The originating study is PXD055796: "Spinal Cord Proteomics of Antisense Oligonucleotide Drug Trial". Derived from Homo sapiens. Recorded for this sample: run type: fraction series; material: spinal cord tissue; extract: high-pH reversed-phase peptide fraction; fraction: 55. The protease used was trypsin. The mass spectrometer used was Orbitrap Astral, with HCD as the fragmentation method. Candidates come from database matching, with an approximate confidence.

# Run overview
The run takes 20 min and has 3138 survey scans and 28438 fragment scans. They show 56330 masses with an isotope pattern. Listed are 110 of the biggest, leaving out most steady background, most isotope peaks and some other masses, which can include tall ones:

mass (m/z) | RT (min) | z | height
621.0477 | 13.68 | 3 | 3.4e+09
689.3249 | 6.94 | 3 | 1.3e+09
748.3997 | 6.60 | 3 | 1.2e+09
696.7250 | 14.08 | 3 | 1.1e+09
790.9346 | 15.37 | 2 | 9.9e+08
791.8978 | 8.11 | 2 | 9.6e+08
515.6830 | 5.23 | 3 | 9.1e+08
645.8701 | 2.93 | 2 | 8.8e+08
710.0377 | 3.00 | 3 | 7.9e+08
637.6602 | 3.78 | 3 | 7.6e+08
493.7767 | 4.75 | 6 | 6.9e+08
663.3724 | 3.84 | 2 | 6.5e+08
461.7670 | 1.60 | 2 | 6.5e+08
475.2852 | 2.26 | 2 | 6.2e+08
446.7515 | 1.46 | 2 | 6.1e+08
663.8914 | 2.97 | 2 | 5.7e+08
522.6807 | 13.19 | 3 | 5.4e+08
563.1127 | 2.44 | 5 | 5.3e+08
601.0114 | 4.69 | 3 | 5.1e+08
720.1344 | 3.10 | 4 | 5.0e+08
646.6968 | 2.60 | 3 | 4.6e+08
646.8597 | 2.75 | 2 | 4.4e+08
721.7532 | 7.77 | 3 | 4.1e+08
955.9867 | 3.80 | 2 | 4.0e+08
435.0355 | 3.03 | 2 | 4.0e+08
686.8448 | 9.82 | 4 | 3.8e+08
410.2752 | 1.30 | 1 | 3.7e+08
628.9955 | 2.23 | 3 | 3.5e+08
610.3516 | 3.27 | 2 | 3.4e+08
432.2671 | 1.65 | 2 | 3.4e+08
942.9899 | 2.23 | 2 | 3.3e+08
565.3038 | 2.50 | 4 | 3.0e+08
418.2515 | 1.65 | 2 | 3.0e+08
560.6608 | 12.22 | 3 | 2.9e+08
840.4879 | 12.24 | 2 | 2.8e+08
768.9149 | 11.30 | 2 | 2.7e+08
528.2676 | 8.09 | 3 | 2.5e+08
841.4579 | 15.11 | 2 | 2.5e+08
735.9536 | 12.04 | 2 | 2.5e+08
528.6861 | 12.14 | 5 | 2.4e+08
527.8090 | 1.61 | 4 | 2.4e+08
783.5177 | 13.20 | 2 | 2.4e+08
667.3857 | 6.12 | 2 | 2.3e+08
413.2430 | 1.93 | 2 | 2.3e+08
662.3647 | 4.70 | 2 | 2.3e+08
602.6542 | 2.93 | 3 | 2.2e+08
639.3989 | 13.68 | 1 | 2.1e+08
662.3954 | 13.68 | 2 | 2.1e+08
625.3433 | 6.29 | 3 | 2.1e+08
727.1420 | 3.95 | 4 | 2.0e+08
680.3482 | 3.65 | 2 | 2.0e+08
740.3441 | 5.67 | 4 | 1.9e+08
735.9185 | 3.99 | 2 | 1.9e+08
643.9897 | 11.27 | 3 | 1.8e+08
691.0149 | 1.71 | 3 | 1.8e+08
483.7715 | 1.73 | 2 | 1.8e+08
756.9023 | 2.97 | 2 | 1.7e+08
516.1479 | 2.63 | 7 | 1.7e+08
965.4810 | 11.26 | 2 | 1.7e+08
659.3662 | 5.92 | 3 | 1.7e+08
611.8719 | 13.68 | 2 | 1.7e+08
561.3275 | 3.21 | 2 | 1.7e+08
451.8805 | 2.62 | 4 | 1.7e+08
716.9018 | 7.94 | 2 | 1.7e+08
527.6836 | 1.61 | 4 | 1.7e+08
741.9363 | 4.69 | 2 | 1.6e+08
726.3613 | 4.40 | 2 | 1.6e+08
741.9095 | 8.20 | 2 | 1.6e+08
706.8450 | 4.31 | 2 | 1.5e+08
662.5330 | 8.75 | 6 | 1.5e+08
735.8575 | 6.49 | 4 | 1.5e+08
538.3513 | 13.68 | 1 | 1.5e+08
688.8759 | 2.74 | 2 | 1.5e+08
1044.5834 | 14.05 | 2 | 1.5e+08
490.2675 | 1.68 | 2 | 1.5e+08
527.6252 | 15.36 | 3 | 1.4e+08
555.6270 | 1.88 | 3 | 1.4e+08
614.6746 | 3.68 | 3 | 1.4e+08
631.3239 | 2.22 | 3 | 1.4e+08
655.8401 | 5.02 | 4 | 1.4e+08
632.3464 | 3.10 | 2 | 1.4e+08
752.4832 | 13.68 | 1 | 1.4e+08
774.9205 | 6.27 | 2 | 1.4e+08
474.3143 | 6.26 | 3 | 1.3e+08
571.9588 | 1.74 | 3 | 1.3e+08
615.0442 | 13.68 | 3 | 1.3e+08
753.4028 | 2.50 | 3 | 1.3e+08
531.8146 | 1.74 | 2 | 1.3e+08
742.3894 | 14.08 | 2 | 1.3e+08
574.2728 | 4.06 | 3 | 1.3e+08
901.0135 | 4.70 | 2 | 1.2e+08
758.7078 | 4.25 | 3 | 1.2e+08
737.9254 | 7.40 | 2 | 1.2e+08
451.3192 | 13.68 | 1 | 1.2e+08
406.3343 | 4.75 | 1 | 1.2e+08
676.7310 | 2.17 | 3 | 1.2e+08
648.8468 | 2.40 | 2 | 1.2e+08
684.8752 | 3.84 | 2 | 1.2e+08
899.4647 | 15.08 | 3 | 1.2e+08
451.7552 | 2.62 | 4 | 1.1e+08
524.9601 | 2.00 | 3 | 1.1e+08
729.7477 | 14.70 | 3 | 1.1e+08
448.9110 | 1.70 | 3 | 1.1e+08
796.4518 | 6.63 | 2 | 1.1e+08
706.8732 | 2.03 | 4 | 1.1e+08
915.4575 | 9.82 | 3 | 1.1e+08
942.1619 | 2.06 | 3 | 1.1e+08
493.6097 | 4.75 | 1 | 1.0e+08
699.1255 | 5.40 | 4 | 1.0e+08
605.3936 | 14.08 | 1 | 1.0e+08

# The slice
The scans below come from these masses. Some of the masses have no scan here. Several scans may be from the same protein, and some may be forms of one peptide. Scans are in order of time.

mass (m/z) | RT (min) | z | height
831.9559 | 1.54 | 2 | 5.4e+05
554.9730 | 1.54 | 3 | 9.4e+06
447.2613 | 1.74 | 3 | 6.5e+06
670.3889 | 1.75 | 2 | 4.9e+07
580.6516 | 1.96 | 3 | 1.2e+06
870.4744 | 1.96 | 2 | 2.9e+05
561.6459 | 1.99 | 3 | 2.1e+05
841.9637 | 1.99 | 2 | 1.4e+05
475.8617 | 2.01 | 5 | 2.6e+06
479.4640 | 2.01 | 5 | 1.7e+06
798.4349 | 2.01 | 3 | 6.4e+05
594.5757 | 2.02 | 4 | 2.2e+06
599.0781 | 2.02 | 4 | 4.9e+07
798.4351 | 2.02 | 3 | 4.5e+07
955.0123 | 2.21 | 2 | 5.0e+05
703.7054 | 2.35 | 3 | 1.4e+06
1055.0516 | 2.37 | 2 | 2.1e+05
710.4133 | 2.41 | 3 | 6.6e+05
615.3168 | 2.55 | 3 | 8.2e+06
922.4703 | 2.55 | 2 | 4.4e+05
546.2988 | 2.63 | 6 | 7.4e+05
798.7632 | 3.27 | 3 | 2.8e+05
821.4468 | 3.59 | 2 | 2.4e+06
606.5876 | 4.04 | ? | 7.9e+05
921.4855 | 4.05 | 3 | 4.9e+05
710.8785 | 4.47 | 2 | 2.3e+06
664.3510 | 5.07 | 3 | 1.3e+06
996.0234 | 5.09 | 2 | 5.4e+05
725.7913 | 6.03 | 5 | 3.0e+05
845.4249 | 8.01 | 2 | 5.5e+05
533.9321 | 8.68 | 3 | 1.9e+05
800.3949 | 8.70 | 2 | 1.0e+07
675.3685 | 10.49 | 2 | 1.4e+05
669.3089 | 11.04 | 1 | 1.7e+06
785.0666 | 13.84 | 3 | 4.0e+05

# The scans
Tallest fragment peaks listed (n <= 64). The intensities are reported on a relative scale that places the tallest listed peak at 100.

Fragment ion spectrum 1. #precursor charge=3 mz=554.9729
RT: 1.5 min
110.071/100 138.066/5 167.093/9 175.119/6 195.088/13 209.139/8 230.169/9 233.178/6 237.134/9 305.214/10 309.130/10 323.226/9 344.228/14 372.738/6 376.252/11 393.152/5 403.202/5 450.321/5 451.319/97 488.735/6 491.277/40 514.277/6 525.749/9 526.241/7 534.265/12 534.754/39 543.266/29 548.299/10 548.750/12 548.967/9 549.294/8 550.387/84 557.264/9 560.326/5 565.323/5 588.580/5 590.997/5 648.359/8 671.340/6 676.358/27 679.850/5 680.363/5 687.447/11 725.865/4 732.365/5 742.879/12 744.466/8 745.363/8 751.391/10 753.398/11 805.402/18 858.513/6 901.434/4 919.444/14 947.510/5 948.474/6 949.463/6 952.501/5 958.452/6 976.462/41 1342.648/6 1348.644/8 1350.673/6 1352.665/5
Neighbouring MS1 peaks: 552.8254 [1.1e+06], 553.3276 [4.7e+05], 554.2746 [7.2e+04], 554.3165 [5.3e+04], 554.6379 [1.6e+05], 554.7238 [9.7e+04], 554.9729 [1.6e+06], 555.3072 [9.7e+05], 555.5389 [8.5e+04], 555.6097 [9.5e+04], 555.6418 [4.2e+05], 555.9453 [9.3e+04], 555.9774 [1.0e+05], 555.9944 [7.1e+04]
Putative peptide: (tmtpro)-AN(deam)GQENGHVK(tmtpro), confident, 99%
Source protein: Myristoylated alanine-rich C-kinase substrate (MARCKS, P29966) (or a close relative)
Ions assigned: y1+ (451.319); y2+ (550.387); y3+ (687.447); y3++ (344.228); y4+ (744.466); y4++ (372.738); y5+ (858.513); b1+ (376.252); b2+ (491.277); b3+ (548.299); b4+ (676.358); b5+ (805.402); b6+ (919.444); b7+ (976.462); b8++ (557.264); b6-H2O+ (901.434); b7-H2O+ (958.452); b8-NH3++ (548.750); a4+ (648.359); a7+ (948.474); precursor-H2O+++ (548.967); precursor-NH3+++ (549.294); int. GH-CO (167.093); int. GH (195.088); int. HV-CO (209.139); int. HV (237.134); int. NGH (309.130); imm(H) (110.071); whole tag (305.214)

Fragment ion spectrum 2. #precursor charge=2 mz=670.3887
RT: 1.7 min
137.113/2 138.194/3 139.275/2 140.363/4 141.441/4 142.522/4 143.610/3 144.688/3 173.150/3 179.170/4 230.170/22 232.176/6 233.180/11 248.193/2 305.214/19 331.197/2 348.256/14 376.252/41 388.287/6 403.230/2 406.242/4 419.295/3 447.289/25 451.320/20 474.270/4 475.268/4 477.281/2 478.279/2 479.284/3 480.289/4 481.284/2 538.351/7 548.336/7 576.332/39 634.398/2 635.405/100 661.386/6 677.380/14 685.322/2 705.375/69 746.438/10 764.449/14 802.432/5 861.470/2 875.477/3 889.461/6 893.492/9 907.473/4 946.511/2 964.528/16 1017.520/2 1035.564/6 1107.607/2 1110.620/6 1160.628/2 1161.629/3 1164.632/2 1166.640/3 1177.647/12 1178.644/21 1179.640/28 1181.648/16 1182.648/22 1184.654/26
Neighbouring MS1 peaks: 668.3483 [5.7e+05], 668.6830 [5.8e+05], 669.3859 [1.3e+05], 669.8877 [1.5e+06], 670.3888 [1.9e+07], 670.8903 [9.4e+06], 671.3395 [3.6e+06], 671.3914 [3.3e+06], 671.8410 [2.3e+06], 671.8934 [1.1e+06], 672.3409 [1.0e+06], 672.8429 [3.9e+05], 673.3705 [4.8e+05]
Putative peptide: (tmtpro)-AAEEPSK(tmtpro), confident, 99%
Source protein: Myristoylated alanine-rich C-kinase substrate (MARCKS, P29966)
Ions assigned: y1+ (451.320); y2+ (538.351); y3+ (635.405); y4+ (764.449); y5+ (893.492); y6+ (964.528); b1+ (376.252); b2+ (447.289); b3+ (576.332); b4+ (705.375); b5+ (802.432); b6+ (889.461); y4-H2O+ (746.438); y5-H2O+ (875.477); y6-H2O+ (946.511); a1+ (348.256); a2+ (419.295); a3+ (548.336); a4+ (677.380); a6+ (861.470); precursor-H2O++ (661.386); whole tag (305.214)

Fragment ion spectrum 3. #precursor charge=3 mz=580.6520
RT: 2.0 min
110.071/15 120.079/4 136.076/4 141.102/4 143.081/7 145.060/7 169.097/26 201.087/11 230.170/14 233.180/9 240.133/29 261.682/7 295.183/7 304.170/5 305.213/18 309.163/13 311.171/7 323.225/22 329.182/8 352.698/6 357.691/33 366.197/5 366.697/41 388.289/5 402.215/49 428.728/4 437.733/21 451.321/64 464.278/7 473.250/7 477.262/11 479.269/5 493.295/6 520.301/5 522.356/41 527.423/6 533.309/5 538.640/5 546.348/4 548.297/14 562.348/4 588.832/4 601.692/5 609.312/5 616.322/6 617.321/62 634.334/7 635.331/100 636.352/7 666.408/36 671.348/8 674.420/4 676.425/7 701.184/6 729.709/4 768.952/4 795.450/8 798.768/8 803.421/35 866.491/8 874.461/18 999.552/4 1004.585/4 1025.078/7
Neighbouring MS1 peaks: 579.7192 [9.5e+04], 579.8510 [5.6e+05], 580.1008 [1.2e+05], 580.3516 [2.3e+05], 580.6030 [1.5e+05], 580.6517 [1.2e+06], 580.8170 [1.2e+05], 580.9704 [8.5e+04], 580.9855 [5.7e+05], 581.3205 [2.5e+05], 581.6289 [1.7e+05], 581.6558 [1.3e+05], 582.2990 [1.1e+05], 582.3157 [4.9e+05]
Putative peptide: (tmtpro)-GDASPAAAESGAK(tmtpro), confident, 99%
Source protein: Myristoylated alanine-rich C-kinase substrate (MARCKS, P29966)
Ions assigned: y1+ (451.321); y2+ (522.356); y2++ (261.682); y4+ (666.408); y5+ (795.450); y6+ (866.491); b2+ (477.262); b3+ (548.297); b4+ (635.331); b6+ (803.421); b7+ (874.461); y3-NH3+ (562.348); b4-H2O+ (617.321); a3+ (520.301); int. PA-CO (141.102); int. AA (143.081); int. SG (145.060); int. PA (169.097); int. AE (201.087); int. PAA (240.133); int. PAAA (311.171); whole tag (305.213)

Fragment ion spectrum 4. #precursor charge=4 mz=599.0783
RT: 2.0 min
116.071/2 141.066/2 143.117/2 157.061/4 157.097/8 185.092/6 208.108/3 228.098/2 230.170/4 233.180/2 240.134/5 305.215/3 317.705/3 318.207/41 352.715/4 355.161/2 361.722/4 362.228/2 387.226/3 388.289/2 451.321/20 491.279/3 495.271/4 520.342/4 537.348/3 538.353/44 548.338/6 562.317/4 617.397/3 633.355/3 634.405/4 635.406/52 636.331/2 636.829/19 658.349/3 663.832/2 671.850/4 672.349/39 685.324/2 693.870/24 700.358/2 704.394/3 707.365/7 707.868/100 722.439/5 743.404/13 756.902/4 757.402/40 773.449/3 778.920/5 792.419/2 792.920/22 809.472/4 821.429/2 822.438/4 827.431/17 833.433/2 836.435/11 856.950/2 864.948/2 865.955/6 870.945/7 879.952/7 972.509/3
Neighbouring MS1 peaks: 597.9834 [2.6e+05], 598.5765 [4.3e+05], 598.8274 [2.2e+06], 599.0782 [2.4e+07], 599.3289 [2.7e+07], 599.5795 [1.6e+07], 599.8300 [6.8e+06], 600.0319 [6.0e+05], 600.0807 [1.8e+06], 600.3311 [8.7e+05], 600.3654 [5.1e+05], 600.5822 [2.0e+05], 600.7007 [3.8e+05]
Putative peptide: (tmtpro)-GEAAAERPGEAAVASSPSK(tmtpro), confident, 99%
Source protein: Myristoylated alanine-rich C-kinase substrate (MARCKS, P29966)
Ions assigned: y1+ (451.321); y2+ (538.353); y3+ (635.406); y3++ (318.207); y4+ (722.439); y4++ (361.722); y5+ (809.472); b2+ (491.279); b3+ (562.317); b4+ (633.355); b5+ (704.394); b6+ (833.433); b7++ (495.271); b10++ (636.829); b11++ (672.349); b12++ (707.868); b13++ (757.402); b14++ (792.920); b15++ (836.435); b16++ (879.952); y2-H2O+ (520.342); y3-H2O+ (617.397); y4-H2O++ (352.715); b7-NH3+ (972.509); b11-NH3++ (663.832); b15-H2O++ (827.431); b16-H2O++ (870.945); int. SP-CO (157.097); int. SP (185.092); int. PGEA (355.161); whole tag (305.215)

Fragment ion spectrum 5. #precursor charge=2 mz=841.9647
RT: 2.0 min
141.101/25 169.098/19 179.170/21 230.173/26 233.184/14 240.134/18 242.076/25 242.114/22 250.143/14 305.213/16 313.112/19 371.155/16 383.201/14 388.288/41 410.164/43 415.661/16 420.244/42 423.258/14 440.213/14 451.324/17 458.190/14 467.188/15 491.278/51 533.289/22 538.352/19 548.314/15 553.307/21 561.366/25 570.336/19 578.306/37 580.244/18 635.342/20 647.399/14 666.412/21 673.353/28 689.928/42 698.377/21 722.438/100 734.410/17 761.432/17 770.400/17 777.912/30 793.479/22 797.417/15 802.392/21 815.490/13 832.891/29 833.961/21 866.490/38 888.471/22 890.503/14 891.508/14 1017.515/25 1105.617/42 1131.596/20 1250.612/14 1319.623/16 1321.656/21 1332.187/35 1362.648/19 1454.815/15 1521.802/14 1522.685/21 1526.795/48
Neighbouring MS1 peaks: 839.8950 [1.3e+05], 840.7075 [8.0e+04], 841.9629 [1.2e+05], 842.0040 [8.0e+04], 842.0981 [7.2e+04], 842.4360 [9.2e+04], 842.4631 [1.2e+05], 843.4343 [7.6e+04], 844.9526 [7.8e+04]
Relative to scan 3, this peptide measures about 57.02 Da lighter. The two peak together, so the shorter may have broken off the longer in the ion source. Recurring here: that scan's y1+, y4+ and y6+. Moved by the same mass: scan 3's b2+ to 420.244 (b1+ here), b3+ to 491.278 (b2+ here), b4+ to 578.306 (b3+ here).
Putative peptide: (tmtpro)-DASPAAAESGAK(tmtpro), confident, 99%
Source protein: Myristoylated alanine-rich C-kinase substrate (MARCKS, P29966)
Ions assigned: y1+ (451.324); y4+ (666.412); y6+ (866.490); y9+ (1105.617); y9++ (553.307); b1+ (420.244); b2+ (491.278); b3+ (578.306); b7+ (888.471); b8+ (1017.515); y3-H2O+ (561.366); int. PAA (240.134); int. PAAAE (440.213); whole tag (305.213)

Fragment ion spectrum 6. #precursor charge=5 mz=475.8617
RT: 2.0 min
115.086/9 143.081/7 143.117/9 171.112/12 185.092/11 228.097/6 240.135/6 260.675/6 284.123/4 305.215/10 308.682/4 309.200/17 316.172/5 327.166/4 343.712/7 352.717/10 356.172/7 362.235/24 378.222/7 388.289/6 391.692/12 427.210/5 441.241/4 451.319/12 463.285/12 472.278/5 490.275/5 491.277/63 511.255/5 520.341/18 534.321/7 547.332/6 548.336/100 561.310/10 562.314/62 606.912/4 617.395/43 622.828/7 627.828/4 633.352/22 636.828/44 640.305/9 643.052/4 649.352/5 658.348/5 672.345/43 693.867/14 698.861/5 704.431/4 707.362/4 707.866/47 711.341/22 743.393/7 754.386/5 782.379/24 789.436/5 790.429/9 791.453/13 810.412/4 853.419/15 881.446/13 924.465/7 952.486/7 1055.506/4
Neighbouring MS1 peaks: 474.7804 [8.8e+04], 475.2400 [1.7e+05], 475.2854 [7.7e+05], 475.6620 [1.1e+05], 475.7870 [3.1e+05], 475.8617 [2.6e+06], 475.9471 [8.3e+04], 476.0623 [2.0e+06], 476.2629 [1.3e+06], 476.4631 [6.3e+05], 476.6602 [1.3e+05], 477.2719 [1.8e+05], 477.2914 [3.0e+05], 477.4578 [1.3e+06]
Against scan 4, this peptide measures about 18.01 Da lighter. Recurring here: scan 4's b2+, b3+, b4+, b10++, b11++, b12++ and y1+. Moved by the same mass, divided by the ion's charge: scan 4's y2+ to 520.341, y3+ to 617.395, y3++ to 309.200, y4+ to 704.431, y4++ to 352.717.
Putative peptide: (tmtpro)-GEAAAERPGEAAVASSPS(-h2o)K(tmtpro), probable, 90%
Source protein: Myristoylated alanine-rich C-kinase substrate (MARCKS, P29966)
Ions assigned: y1+ (451.319); y2+ (520.341); y2++ (260.675); y3+ (617.395); y3++ (309.200); y4+ (704.431); y4++ (352.717); y5+ (791.453); b1+ (362.235); b2+ (491.277); b3+ (562.314); b4+ (633.352); b10++ (636.828); b11++ (672.345); b12++ (707.866); y4-H2O++ (343.712); y7-H2O++ (472.278); b10-H2O++ (627.828); b12-H2O++ (698.861); a2+ (463.285); a3+ (534.321); int. AA-CO (115.086); int. AA (143.081); int. AV-CO (143.117); int. AV (171.112); int. SP (185.092); int. PGE (284.123); whole tag (305.215)

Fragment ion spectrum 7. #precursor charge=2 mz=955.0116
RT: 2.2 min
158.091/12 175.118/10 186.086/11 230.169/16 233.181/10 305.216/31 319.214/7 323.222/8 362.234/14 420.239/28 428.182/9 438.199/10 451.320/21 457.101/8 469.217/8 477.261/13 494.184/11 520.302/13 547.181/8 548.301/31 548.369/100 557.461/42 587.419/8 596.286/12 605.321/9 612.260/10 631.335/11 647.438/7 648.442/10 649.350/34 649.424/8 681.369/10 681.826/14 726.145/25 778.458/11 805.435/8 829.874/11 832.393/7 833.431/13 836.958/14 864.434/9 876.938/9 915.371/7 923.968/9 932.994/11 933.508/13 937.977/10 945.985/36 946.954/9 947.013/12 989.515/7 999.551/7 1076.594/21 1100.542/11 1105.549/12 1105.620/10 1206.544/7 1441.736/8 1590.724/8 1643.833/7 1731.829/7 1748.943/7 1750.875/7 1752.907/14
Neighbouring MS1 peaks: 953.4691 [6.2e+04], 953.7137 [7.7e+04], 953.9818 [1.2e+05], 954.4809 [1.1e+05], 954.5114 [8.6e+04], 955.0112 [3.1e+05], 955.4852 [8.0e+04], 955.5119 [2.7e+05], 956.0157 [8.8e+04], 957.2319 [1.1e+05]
Putative peptide: (tmtpro)-DGATPSPSNETPK(tmtpro), confident, 99%
Source protein: Myristoylated alanine-rich C-kinase substrate (MARCKS, P29966)
Ions assigned: y1+ (451.320); y2+ (548.369); y3+ (649.424); y4+ (778.458); y7+ (1076.594); y10++ (681.369); b1+ (420.239); b2+ (477.261); b3+ (548.301); b4+ (649.350); b6+ (833.431); b4-H2O+ (631.335); a3+ (520.302); a6+ (805.435); int. PSPSNE (612.260); whole tag (305.216)

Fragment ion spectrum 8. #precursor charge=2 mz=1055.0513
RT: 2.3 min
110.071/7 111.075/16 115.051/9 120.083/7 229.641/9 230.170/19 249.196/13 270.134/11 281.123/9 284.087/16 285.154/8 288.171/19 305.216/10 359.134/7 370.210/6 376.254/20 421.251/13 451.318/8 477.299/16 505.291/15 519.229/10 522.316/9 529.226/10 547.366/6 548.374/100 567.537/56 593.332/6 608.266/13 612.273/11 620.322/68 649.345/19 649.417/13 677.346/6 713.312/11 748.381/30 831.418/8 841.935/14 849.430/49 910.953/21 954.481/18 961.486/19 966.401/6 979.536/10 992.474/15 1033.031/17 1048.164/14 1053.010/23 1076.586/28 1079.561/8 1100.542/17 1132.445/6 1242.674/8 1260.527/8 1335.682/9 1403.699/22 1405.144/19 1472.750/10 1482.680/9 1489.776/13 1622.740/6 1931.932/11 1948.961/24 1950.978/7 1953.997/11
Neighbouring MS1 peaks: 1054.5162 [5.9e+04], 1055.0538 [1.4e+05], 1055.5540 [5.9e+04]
Compared with scan 7, the neutral mass is about 200.08 Da heavier. Recurring here: that scan's y1+, y2+, y3+ and y7+. Moved by the same mass: that scan's b1+ to 620.322 (b3+ here), b2+ to 677.346 (b4+ here), b3+ to 748.381 (b5+ here), b4+ to 849.430 (b6+ here).
Putative peptide: (tmtpro)-AEDGATPSPSNETPK(tmtpro), confident, 99%
Source protein: Myristoylated alanine-rich C-kinase substrate (MARCKS, P29966)
Ions assigned: y1+ (451.318); y2+ (548.374); y3+ (649.417); y6+ (979.536); y7+ (1076.586); y12+ (1489.776); b1+ (376.254); b2+ (505.291); b3+ (620.322); b4+ (677.346); b5+ (748.381); b6+ (849.430); y9-H2O+ (1242.674); y12-NH3+ (1472.750); b6-H2O+ (831.418); a2+ (477.299); a4+ (649.345); int. PSNET (529.226); whole tag (305.216)

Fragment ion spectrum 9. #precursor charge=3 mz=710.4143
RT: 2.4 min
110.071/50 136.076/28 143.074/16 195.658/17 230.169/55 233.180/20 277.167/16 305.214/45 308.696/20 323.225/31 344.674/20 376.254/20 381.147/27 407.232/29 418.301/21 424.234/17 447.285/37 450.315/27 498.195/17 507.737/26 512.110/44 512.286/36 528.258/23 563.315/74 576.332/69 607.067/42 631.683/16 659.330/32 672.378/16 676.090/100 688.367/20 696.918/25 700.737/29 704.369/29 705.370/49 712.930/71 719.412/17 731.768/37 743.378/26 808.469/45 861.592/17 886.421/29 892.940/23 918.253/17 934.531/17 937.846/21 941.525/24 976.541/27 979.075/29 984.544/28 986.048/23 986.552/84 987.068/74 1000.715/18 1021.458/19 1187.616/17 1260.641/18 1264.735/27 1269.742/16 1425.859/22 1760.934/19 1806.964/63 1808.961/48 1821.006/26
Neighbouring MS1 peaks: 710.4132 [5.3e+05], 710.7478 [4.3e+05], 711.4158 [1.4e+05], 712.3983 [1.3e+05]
Compared with scan 2, this peptide measures about 789.46 Da heavier. The peaks in common include that scan's b2+, b3+ and b4+.
Putative peptide: (tmtpro)-AAEEPSK(tmtpro)VEEK(tmtpro), probable, 90%
Source protein: Myristoylated alanine-rich C-kinase substrate (MARCKS, P29966)
Ions assigned: y4+ (808.469); y7++ (712.930); b2+ (447.285); b3+ (576.332); b4+ (705.370); whole tag (305.214)

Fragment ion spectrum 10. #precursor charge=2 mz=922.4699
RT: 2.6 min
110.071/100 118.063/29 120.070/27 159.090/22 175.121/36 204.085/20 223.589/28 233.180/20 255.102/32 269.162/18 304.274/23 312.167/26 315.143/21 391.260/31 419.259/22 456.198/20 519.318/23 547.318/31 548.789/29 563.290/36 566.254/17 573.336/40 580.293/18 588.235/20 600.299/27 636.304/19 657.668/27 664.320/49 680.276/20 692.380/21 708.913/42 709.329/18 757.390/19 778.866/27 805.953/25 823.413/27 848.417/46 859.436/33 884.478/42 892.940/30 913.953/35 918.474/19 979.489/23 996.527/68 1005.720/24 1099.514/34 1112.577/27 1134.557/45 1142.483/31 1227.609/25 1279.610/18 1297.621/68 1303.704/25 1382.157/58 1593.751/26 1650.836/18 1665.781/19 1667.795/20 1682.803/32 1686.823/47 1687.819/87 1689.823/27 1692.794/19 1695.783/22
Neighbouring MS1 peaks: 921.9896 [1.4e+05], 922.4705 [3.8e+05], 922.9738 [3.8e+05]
Putative peptide: (tmtpro)-NQWDGTQHGVELR, confident, 99%
Source protein: Utrophin (UTRN, P46939)
Ions assigned: y1+ (175.121); y5+ (573.336); y9+ (996.527); y11+ (1297.621); b1+ (419.259); b2+ (547.318); b4+ (848.417); b7+ (1134.557); b8++ (636.304); b11++ (778.866); y6-H2O+ (692.380); y9-NH3+ (979.489); y11-H2O+ (1279.610); a1+ (391.260); a2+ (519.318); precursor-NH3++ (913.953); imm(H) (110.071); imm(W) (159.090)

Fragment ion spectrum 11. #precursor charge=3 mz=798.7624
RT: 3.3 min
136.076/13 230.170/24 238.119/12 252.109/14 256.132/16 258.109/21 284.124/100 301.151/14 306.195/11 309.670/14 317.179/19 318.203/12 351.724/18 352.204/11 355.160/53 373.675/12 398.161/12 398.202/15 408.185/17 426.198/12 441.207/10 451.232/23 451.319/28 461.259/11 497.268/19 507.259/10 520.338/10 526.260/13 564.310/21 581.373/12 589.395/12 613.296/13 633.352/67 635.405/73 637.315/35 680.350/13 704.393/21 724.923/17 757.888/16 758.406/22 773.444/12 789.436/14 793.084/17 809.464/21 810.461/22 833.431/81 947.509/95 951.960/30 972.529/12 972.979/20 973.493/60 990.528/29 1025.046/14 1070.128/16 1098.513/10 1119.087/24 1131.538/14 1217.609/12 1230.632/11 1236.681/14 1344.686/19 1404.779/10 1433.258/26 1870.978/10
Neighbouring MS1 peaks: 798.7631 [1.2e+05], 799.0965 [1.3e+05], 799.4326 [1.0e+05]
Compared with scan 4, the neutral mass is about 0.98 Da heavier. The peaks in common include that scan's b4+, b5+, b6+, y1+, y3+, y3++ and y5+. Moved by the same mass, divided by the ion's charge: scan 4's b10++ to 637.315, b13++ to 757.888.
Putative peptide: (tmtpro)-GEAAAER(cit)PGEAAVASSPSK(tmtpro), probable, 90%
Source protein: Myristoylated alanine-rich C-kinase substrate (MARCKS, P29966)
Ions assigned: y1+ (451.319); y3+ (635.405); y3++ (318.203); y5+ (809.464); y12+ (1404.779); b4+ (633.352); b5+ (704.393); b6+ (833.431); b7+ (990.528); b10++ (637.315); b11+ (1344.686); b13++ (757.888); y2-H2O+ (520.338); b7-NH3+ (973.493); precursor-NH3+++ (793.084); int. GEA (258.109); int. PGE (284.124); int. PGEA (355.160); int. PGEAA (426.198); int. ER(cit)PG (441.207)

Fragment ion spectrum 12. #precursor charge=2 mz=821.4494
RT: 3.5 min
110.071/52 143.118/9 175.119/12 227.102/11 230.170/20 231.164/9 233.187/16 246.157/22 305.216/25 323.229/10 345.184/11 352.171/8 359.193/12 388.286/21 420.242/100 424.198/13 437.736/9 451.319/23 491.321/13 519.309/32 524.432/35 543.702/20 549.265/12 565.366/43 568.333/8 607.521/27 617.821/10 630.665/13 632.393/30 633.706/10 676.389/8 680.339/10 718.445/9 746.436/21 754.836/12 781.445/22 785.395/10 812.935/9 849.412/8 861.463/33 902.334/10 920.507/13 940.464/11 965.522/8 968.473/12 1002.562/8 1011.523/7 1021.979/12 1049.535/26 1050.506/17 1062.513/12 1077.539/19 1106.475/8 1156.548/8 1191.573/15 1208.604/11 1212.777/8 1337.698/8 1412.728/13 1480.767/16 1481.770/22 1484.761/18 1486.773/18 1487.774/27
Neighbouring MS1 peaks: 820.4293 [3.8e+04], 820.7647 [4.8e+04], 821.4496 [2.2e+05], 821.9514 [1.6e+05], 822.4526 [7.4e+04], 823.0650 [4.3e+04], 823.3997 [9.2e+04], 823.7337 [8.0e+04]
Putative peptide: (tmtpro)-DVLNDSENK(tmtpro), confident, 99%
Source protein: Utrophin (UTRN, P46939)
Ions assigned: y1+ (451.319); y2+ (565.366); b1+ (420.242); b2+ (519.309); b3+ (632.393); b4+ (746.436); b5+ (861.463); b7+ (1077.539); b8+ (1191.573); y3-H2O+ (676.389); a4+ (718.445); precursor-NH3++ (812.935); whole tag (305.216)

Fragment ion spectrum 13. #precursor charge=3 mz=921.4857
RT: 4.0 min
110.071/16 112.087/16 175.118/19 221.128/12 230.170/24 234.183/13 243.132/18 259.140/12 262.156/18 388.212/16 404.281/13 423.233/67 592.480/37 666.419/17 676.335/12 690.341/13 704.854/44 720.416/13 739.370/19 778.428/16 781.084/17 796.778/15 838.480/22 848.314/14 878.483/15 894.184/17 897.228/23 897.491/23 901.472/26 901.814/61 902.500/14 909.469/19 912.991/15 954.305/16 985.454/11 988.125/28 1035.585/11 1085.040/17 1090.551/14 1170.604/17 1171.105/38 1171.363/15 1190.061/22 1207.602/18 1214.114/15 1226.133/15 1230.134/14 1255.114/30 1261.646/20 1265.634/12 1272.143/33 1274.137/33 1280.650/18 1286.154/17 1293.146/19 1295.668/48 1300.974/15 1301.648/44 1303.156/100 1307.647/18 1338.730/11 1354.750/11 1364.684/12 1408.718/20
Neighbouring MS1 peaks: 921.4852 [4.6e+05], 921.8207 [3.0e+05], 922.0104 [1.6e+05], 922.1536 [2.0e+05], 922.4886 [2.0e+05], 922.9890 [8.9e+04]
Putative peptide: (tmtpro)-K(tmtpro)GESQTDIEITREEDFTR, possible, 60%; or something unlisted, possible, 40%
Source protein: T-complex protein 1 subunit gamma (CCT3, P49368), if the peptide is right
Ions assigned: y1+ (175.118); y3+ (423.233); y11+ (1408.718); y11++ (704.854); b7+ (1354.750); b15++ (1170.604); y2-NH3+ (259.140); b11-NH3++ (897.491); b17-NH3++ (1286.154); imm(R-NH3) (112.087); b15++ 13C (1171.105)

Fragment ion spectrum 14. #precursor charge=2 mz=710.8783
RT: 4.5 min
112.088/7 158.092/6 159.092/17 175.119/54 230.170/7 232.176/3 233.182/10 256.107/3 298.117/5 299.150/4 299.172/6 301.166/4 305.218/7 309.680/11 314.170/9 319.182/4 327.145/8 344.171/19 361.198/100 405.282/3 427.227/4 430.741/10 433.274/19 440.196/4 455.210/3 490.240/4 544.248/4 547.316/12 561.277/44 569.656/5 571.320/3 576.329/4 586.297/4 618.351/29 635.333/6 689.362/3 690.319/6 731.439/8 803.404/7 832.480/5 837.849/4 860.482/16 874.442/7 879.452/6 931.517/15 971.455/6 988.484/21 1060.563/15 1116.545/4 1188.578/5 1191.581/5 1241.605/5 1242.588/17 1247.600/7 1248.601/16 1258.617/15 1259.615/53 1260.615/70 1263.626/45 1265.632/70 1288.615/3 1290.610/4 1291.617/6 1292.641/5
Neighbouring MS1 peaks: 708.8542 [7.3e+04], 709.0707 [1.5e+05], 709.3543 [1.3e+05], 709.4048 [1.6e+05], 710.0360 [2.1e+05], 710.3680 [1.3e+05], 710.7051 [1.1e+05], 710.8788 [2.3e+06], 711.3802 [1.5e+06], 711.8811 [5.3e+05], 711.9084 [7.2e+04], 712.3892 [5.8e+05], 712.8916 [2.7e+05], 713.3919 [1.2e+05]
Putative peptide: (tmtpro)-QNALEAEWR, confident, 99%
Source protein: Utrophin (UTRN, P46939)
Ions assigned: y1+ (175.119); y2+ (361.198); y3+ (490.240); y4+ (561.277); y5+ (690.319); y6+ (803.404); y7+ (874.442); y8+ (988.484); b1+ (433.274); b2+ (547.316); b3+ (618.351); b4+ (731.439); b5+ (860.482); b6+ (931.517); b7+ (1060.563); y1-NH3+ (158.092); y2-NH3+ (344.171); y4-NH3+ (544.248); y8-NH3+ (971.455); a1+ (405.282); a5+ (832.480); int. NAL (299.172); int. ALE (314.170); imm(R-NH3) (112.088); imm(W) (159.092)

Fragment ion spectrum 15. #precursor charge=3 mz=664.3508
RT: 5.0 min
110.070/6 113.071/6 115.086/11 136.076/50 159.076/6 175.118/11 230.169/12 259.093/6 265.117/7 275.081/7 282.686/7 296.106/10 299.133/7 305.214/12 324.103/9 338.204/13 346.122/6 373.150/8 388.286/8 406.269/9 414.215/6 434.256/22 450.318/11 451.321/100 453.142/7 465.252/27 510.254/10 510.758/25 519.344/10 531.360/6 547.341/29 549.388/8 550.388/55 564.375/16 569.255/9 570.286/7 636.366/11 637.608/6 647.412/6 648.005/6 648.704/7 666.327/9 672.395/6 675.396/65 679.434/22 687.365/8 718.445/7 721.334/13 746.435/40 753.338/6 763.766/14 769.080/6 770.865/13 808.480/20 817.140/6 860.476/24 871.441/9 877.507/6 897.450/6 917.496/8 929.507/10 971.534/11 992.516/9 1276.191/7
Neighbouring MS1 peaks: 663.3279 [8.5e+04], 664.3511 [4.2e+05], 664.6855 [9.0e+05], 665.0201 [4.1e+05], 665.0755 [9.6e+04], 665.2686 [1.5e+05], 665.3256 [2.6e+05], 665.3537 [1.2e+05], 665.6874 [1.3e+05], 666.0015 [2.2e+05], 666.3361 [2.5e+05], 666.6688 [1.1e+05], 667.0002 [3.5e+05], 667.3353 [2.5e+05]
Putative peptide: (tmtpro)-ELQANC(cam)YEEVK(tmtpro), confident, 99%
Source protein: Cofilin-1 (CFL1, P23528)
Ions assigned: y1+ (451.321); y2+ (550.388); y3+ (679.434); y4+ (808.480); y5+ (971.534); b1+ (434.256); b2+ (547.341); b3+ (675.396); b4+ (746.435); b5+ (860.476); a2+ (519.344); a3+ (647.412); a4+ (718.445); int. EE (259.093); int. NC(cam) (275.081); int. C(cam)Y-CO (296.106); int. C(cam)Y (324.103); int. C(cam)YE (453.142); imm(Y) (136.076); whole tag (305.214)

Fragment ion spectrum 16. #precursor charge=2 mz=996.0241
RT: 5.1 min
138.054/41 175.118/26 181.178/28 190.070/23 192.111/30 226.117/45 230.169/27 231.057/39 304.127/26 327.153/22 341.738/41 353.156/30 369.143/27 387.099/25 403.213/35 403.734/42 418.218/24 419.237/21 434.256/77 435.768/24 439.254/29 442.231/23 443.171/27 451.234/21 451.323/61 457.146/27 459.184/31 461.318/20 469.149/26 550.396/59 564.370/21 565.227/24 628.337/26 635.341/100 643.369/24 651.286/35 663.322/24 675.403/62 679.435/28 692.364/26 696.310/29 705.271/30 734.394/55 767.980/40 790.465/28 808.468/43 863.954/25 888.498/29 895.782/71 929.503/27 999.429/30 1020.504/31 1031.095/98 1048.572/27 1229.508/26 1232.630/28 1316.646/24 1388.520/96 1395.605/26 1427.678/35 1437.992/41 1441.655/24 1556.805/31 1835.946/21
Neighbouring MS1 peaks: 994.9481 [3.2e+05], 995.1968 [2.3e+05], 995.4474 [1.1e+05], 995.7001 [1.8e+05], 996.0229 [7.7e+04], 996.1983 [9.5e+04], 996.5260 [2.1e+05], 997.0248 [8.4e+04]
Same neutral mass as scan 15, at another charge and at about the same time. Shared peaks include scan 15's b1+, b3+, y1+, y2+, y3+ and y4+.
Putative peptide: (tmtpro)-ELQANC(cam)YEEVK(tmtpro), confident, 99%
Source protein: Cofilin-1 (CFL1, P23528)
Ions assigned: y1+ (451.323); y2+ (550.396); y3+ (679.435); y4+ (808.468); y8+ (1316.646); b1+ (434.256); b3+ (675.403); b6+ (1020.504); b9+ (1441.655); y4-H2O+ (790.465); y9-NH3+ (1427.678)

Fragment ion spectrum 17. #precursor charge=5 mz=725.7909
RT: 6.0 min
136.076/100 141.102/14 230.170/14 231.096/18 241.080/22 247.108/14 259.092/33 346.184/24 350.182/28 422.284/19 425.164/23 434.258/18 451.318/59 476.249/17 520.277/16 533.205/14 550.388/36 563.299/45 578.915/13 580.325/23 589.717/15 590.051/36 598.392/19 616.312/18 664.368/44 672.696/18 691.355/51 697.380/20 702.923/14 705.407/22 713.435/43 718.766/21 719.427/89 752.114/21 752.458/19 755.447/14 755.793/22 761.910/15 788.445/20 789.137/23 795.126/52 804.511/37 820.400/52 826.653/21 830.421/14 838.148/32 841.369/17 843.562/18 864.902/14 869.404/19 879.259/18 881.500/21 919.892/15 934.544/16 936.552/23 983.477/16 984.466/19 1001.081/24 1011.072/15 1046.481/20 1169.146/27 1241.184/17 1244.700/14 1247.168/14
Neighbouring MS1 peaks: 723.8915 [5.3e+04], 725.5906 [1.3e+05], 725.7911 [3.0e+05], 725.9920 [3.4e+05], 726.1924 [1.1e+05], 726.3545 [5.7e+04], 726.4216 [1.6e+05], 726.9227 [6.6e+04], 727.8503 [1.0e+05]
Putative peptide: (tmtpro)-EEQEYEEEVEEEPRPAAK(tmtpro)PPVVK(tmtpro) at M+1, confident, 99%
Source protein: a variant or close relative of Band 4.1-like protein 2 (EPB41L2, O43491)
Ions assigned: y1+ (451.318); y2+ (550.388); y5+ (843.562); y5++ (422.284); y11+++ (590.051); y15+++ (752.114); y16+++ (795.126); y17+++ (838.148); b1+ (434.258); b2+ (563.299); b3+ (691.355); b4+ (820.400); b5+ (983.477); b14-H2O++ (1046.481); imm(Y) (136.076)

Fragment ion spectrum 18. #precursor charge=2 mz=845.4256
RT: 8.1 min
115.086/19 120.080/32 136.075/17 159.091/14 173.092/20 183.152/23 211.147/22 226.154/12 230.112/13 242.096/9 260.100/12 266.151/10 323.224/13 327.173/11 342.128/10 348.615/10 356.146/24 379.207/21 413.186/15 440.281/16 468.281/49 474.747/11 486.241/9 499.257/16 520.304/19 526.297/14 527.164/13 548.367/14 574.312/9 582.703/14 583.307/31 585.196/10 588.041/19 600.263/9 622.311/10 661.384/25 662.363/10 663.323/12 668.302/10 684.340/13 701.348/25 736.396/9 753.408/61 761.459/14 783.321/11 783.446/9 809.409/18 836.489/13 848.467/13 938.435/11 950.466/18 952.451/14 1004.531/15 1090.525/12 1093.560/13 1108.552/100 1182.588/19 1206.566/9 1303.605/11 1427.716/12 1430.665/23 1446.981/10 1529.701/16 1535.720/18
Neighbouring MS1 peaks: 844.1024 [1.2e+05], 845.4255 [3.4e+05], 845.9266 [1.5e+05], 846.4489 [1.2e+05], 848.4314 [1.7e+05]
Putative peptide: (tmtpro)-YDPEEPIYFGR, confident, 99%
Source protein: Glycoprotein-N-acetylgalactosamine 3-beta-galactosyltransferase 1 (C1GALT1, Q9NS00)
Ions assigned: y3+ (379.207); b1+ (468.281); b2+ (583.307); b4+ (809.409); b5+ (938.435); y9-NH3+ (1090.525); a1+ (440.281); imm(F) (120.080); imm(Y) (136.075)

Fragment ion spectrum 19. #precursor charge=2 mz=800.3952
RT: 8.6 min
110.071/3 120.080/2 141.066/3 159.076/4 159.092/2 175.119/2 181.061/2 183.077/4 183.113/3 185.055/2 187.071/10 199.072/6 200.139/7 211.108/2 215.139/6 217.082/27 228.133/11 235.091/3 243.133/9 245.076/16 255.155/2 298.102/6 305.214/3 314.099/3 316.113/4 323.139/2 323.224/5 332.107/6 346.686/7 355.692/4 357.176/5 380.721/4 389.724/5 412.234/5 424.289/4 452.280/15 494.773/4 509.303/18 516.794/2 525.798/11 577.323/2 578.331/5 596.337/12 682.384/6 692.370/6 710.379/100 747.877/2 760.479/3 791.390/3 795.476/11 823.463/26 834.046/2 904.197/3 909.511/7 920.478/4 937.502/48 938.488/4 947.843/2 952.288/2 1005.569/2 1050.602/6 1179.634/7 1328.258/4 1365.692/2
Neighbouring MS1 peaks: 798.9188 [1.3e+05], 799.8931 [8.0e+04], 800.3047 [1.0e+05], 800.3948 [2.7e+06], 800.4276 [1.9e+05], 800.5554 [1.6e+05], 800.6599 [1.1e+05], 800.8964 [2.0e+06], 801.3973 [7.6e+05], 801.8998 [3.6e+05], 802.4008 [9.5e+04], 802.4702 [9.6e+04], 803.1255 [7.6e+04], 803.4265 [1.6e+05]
Putative peptide: (tmtpro)-FGSNINLEADES, confident, 99%
Source protein: Prefoldin subunit 4 (PFDN4, Q9NQP4)
Ions assigned: y2+ (235.091); b1+ (452.280); b2+ (509.303); b3+ (596.337); b4+ (710.379); b5+ (823.463); b6+ (937.502); b7+ (1050.602); b8+ (1179.634); b10+ (1365.692); y2-H2O+ (217.082); y3-H2O+ (332.107); b3-H2O+ (578.331); b4-H2O+ (692.370); b6-NH3+ (920.478); a1+ (424.289); a4+ (682.384); a6+ (909.511); precursor-H2O++ (791.390); int. AD-CO (159.076); int. AD (187.071); int. NI-CO (200.139); int. LE-CO (215.139); int. NI (228.133); int. LE (243.133); int. DE (245.076); int. EAD-H2O (298.102); int. EAD (316.113); int. NLE (357.176); imm(F) (120.080); whole tag (305.214)

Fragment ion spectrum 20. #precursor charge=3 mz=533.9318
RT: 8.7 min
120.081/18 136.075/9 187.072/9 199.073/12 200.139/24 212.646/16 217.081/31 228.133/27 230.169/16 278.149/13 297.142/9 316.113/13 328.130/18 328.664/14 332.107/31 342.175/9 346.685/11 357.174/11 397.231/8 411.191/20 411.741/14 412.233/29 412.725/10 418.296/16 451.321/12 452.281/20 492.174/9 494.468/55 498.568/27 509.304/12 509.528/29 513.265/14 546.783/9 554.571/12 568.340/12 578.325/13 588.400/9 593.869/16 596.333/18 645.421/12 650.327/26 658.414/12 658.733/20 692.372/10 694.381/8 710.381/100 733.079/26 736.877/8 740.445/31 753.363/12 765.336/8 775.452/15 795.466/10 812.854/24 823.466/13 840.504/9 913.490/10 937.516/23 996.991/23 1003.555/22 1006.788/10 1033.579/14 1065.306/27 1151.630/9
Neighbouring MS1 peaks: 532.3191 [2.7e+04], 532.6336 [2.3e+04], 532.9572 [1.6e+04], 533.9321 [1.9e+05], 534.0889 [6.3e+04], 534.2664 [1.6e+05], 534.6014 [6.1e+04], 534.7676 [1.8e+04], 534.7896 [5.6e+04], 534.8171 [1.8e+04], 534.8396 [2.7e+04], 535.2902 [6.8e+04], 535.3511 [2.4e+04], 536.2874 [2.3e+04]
The same neutral mass as scan 19, at another charge and at about the same time. Recurring here: scan 19's b1+, b2+, b3+, b4+, b5+ and b6+.
Putative peptide: (tmtpro)-FGSNINLEADES, confident, 99%
Source protein: Prefoldin subunit 4 (PFDN4, Q9NQP4)
Ions assigned: b1+ (452.281); b2+ (509.304); b3+ (596.333); b4+ (710.381); b5+ (823.466); b6+ (937.516); y2-H2O+ (217.081); y3-H2O+ (332.107); b3-H2O+ (578.325); b4-H2O+ (692.372); b7-NH3+ (1033.579); a3+ (568.340); a5+ (795.466); int. EAD (316.113); int. NIN (342.175); int. NLE (357.174); imm(F) (120.081)

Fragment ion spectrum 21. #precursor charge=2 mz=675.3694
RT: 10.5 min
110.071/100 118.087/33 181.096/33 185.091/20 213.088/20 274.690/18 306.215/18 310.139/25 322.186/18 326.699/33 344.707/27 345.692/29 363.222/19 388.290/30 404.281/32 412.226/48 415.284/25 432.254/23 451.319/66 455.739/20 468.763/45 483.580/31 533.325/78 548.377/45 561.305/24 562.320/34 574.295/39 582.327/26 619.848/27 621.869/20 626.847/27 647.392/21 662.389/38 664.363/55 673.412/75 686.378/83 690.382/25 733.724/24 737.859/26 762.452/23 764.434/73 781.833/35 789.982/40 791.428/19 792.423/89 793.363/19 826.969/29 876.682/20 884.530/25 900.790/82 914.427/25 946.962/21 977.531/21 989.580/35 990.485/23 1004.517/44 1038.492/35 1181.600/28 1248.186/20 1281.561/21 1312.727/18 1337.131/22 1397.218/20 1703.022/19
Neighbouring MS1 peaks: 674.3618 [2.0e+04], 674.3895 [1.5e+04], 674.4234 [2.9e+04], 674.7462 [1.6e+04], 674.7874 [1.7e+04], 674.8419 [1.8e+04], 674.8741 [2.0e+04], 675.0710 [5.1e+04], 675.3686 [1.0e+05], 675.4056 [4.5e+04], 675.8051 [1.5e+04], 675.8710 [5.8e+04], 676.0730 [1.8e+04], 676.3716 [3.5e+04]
Putative peptide: (tmtpro)-VEMQPTELV, probable, 95%
Source protein: Band 4.1-like protein 2 (EPB41L2, O43491)
Ions assigned: y1+ (118.087); y6+ (686.378); b1+ (404.281); b2+ (533.325); b3+ (664.363); b4+ (792.423); a4+ (764.434)

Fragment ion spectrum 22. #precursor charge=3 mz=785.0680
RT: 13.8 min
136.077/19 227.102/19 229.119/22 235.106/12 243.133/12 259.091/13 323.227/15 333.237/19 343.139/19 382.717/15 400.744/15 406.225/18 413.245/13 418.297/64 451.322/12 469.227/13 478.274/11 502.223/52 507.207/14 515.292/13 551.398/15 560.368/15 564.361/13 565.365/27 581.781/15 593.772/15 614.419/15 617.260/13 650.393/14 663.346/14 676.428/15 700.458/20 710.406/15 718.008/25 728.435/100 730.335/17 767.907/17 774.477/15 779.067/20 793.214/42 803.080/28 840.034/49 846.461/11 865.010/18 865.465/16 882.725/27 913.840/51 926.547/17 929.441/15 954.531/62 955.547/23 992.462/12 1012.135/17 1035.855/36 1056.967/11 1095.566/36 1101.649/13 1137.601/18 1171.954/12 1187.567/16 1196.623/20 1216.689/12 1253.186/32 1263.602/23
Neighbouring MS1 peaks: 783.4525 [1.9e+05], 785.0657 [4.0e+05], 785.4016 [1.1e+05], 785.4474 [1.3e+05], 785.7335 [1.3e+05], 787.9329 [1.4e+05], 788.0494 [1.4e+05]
Putative peptide: (tmtpro)-IFYPEIEEVQALDDT(-h2o)ER, possible, 45%; or (tmtpro)-IFYPEIEEVQALDD(-h2o)TER, unlikely, 25%; or (tmtpro)-IFYPEIEEVQALDDTE(-h2o)R, unlikely, 20%
Source protein: Deoxyuridine 5'-triphosphate nucleotidohydrolase, mitochondrial (DUT, P33316)
Ions assigned (top candidate): y4+ (502.223); y5+ (617.260); y6+ (730.335); y8+ (929.441); b1+ (418.297); b2+ (565.365); b3+ (728.435); b5+ (954.531); b3-H2O+ (710.406); precursor-H2O+++ (779.067); int. PEIE (469.227); imm(Y) (136.077)

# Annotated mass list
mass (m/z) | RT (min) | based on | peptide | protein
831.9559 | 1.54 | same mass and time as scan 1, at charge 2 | (tmtpro)-AN(deam)GQENGHVK(tmtpro) | MARCKS (or a close relative)
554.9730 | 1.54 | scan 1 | (tmtpro)-AN(deam)GQENGHVK(tmtpro) | MARCKS (or a close relative)
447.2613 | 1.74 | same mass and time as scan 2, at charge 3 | (tmtpro)-AAEEPSK(tmtpro) | MARCKS
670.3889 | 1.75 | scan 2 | (tmtpro)-AAEEPSK(tmtpro) | MARCKS
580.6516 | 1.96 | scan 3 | (tmtpro)-GDASPAAAESGAK(tmtpro) | MARCKS
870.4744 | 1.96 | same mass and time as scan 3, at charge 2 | (tmtpro)-GDASPAAAESGAK(tmtpro) | MARCKS
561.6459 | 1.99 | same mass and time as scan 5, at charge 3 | (tmtpro)-DASPAAAESGAK(tmtpro) | MARCKS
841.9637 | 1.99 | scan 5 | (tmtpro)-DASPAAAESGAK(tmtpro) | MARCKS
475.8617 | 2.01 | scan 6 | (tmtpro)-GEAAAERPGEAAVASSPS(-h2o)K(tmtpro) | MARCKS
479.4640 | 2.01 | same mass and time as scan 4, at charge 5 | (tmtpro)-GEAAAERPGEAAVASSPSK(tmtpro) | MARCKS
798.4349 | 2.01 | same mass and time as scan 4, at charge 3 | (tmtpro)-GEAAAERPGEAAVASSPSK(tmtpro) | MARCKS
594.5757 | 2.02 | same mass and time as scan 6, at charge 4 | (tmtpro)-GEAAAERPGEAAVASSPS(-h2o)K(tmtpro) | MARCKS
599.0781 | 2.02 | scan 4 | (tmtpro)-GEAAAERPGEAAVASSPSK(tmtpro) | MARCKS
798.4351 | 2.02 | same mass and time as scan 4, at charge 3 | (tmtpro)-GEAAAERPGEAAVASSPSK(tmtpro) | MARCKS
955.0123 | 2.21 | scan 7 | (tmtpro)-DGATPSPSNETPK(tmtpro) | MARCKS
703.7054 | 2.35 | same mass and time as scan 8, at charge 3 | (tmtpro)-AEDGATPSPSNETPK(tmtpro) | MARCKS
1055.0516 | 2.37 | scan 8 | (tmtpro)-AEDGATPSPSNETPK(tmtpro) | MARCKS
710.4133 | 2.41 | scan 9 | (tmtpro)-AAEEPSK(tmtpro)VEEK(tmtpro) | MARCKS
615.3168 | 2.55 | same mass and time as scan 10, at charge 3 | (tmtpro)-NQWDGTQHGVELR | UTRN
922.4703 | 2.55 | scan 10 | (tmtpro)-NQWDGTQHGVELR | UTRN
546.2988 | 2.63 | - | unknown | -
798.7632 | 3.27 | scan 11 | (tmtpro)-GEAAAER(cit)PGEAAVASSPSK(tmtpro) | MARCKS
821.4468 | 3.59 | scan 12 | (tmtpro)-DVLNDSENK(tmtpro) | UTRN
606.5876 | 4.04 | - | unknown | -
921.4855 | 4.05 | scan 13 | (tmtpro)-K(tmtpro)GESQTDIEITREEDFTR (uncertain) | CCT3, if the peptide is right
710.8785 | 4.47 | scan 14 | (tmtpro)-QNALEAEWR | UTRN
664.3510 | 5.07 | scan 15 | (tmtpro)-ELQANC(cam)YEEVK(tmtpro) | CFL1
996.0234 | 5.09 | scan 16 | (tmtpro)-ELQANC(cam)YEEVK(tmtpro) | CFL1
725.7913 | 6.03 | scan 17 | (tmtpro)-EEQEYEEEVEEEPRPAAK(tmtpro)PPVVK(tmtpro) at M+1 | a variant or close relative of EPB41L2
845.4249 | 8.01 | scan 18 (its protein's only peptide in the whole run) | (tmtpro)-YDPEEPIYFGR | C1GALT1 (rests on one peptide)
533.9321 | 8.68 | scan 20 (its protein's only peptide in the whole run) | (tmtpro)-FGSNINLEADES | PFDN4 (rests on one peptide)
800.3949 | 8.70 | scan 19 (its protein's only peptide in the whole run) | (tmtpro)-FGSNINLEADES | PFDN4 (rests on one peptide)
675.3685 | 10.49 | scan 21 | (tmtpro)-VEMQPTELV | EPB41L2
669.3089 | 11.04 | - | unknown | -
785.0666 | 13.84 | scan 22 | (tmtpro)-IFYPEIEEVQALDDT(-h2o)ER (site uncertain) | DUT

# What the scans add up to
- Scans 1, 2, 3, 4, 5, 6, 7, 8, 9 and 11: 8 peptides of Myristoylated alanine-rich C-kinase substrate (MARCKS, P29966). These scans cover residues 12-40, 43-55, 138-152 and 257-267 of its 332 residues. 1 of the peptides could also come from a close relative.
- Scans 10, 12 and 14: 3 peptides of Utrophin (UTRN, P46939). These scans cover residues 921-929, 2315-2327 and 2435-2443 of its 3433 residues.
- Scans 17 and 21: 2 peptides of Band 4.1-like protein 2 (EPB41L2, O43491) or of its close relatives.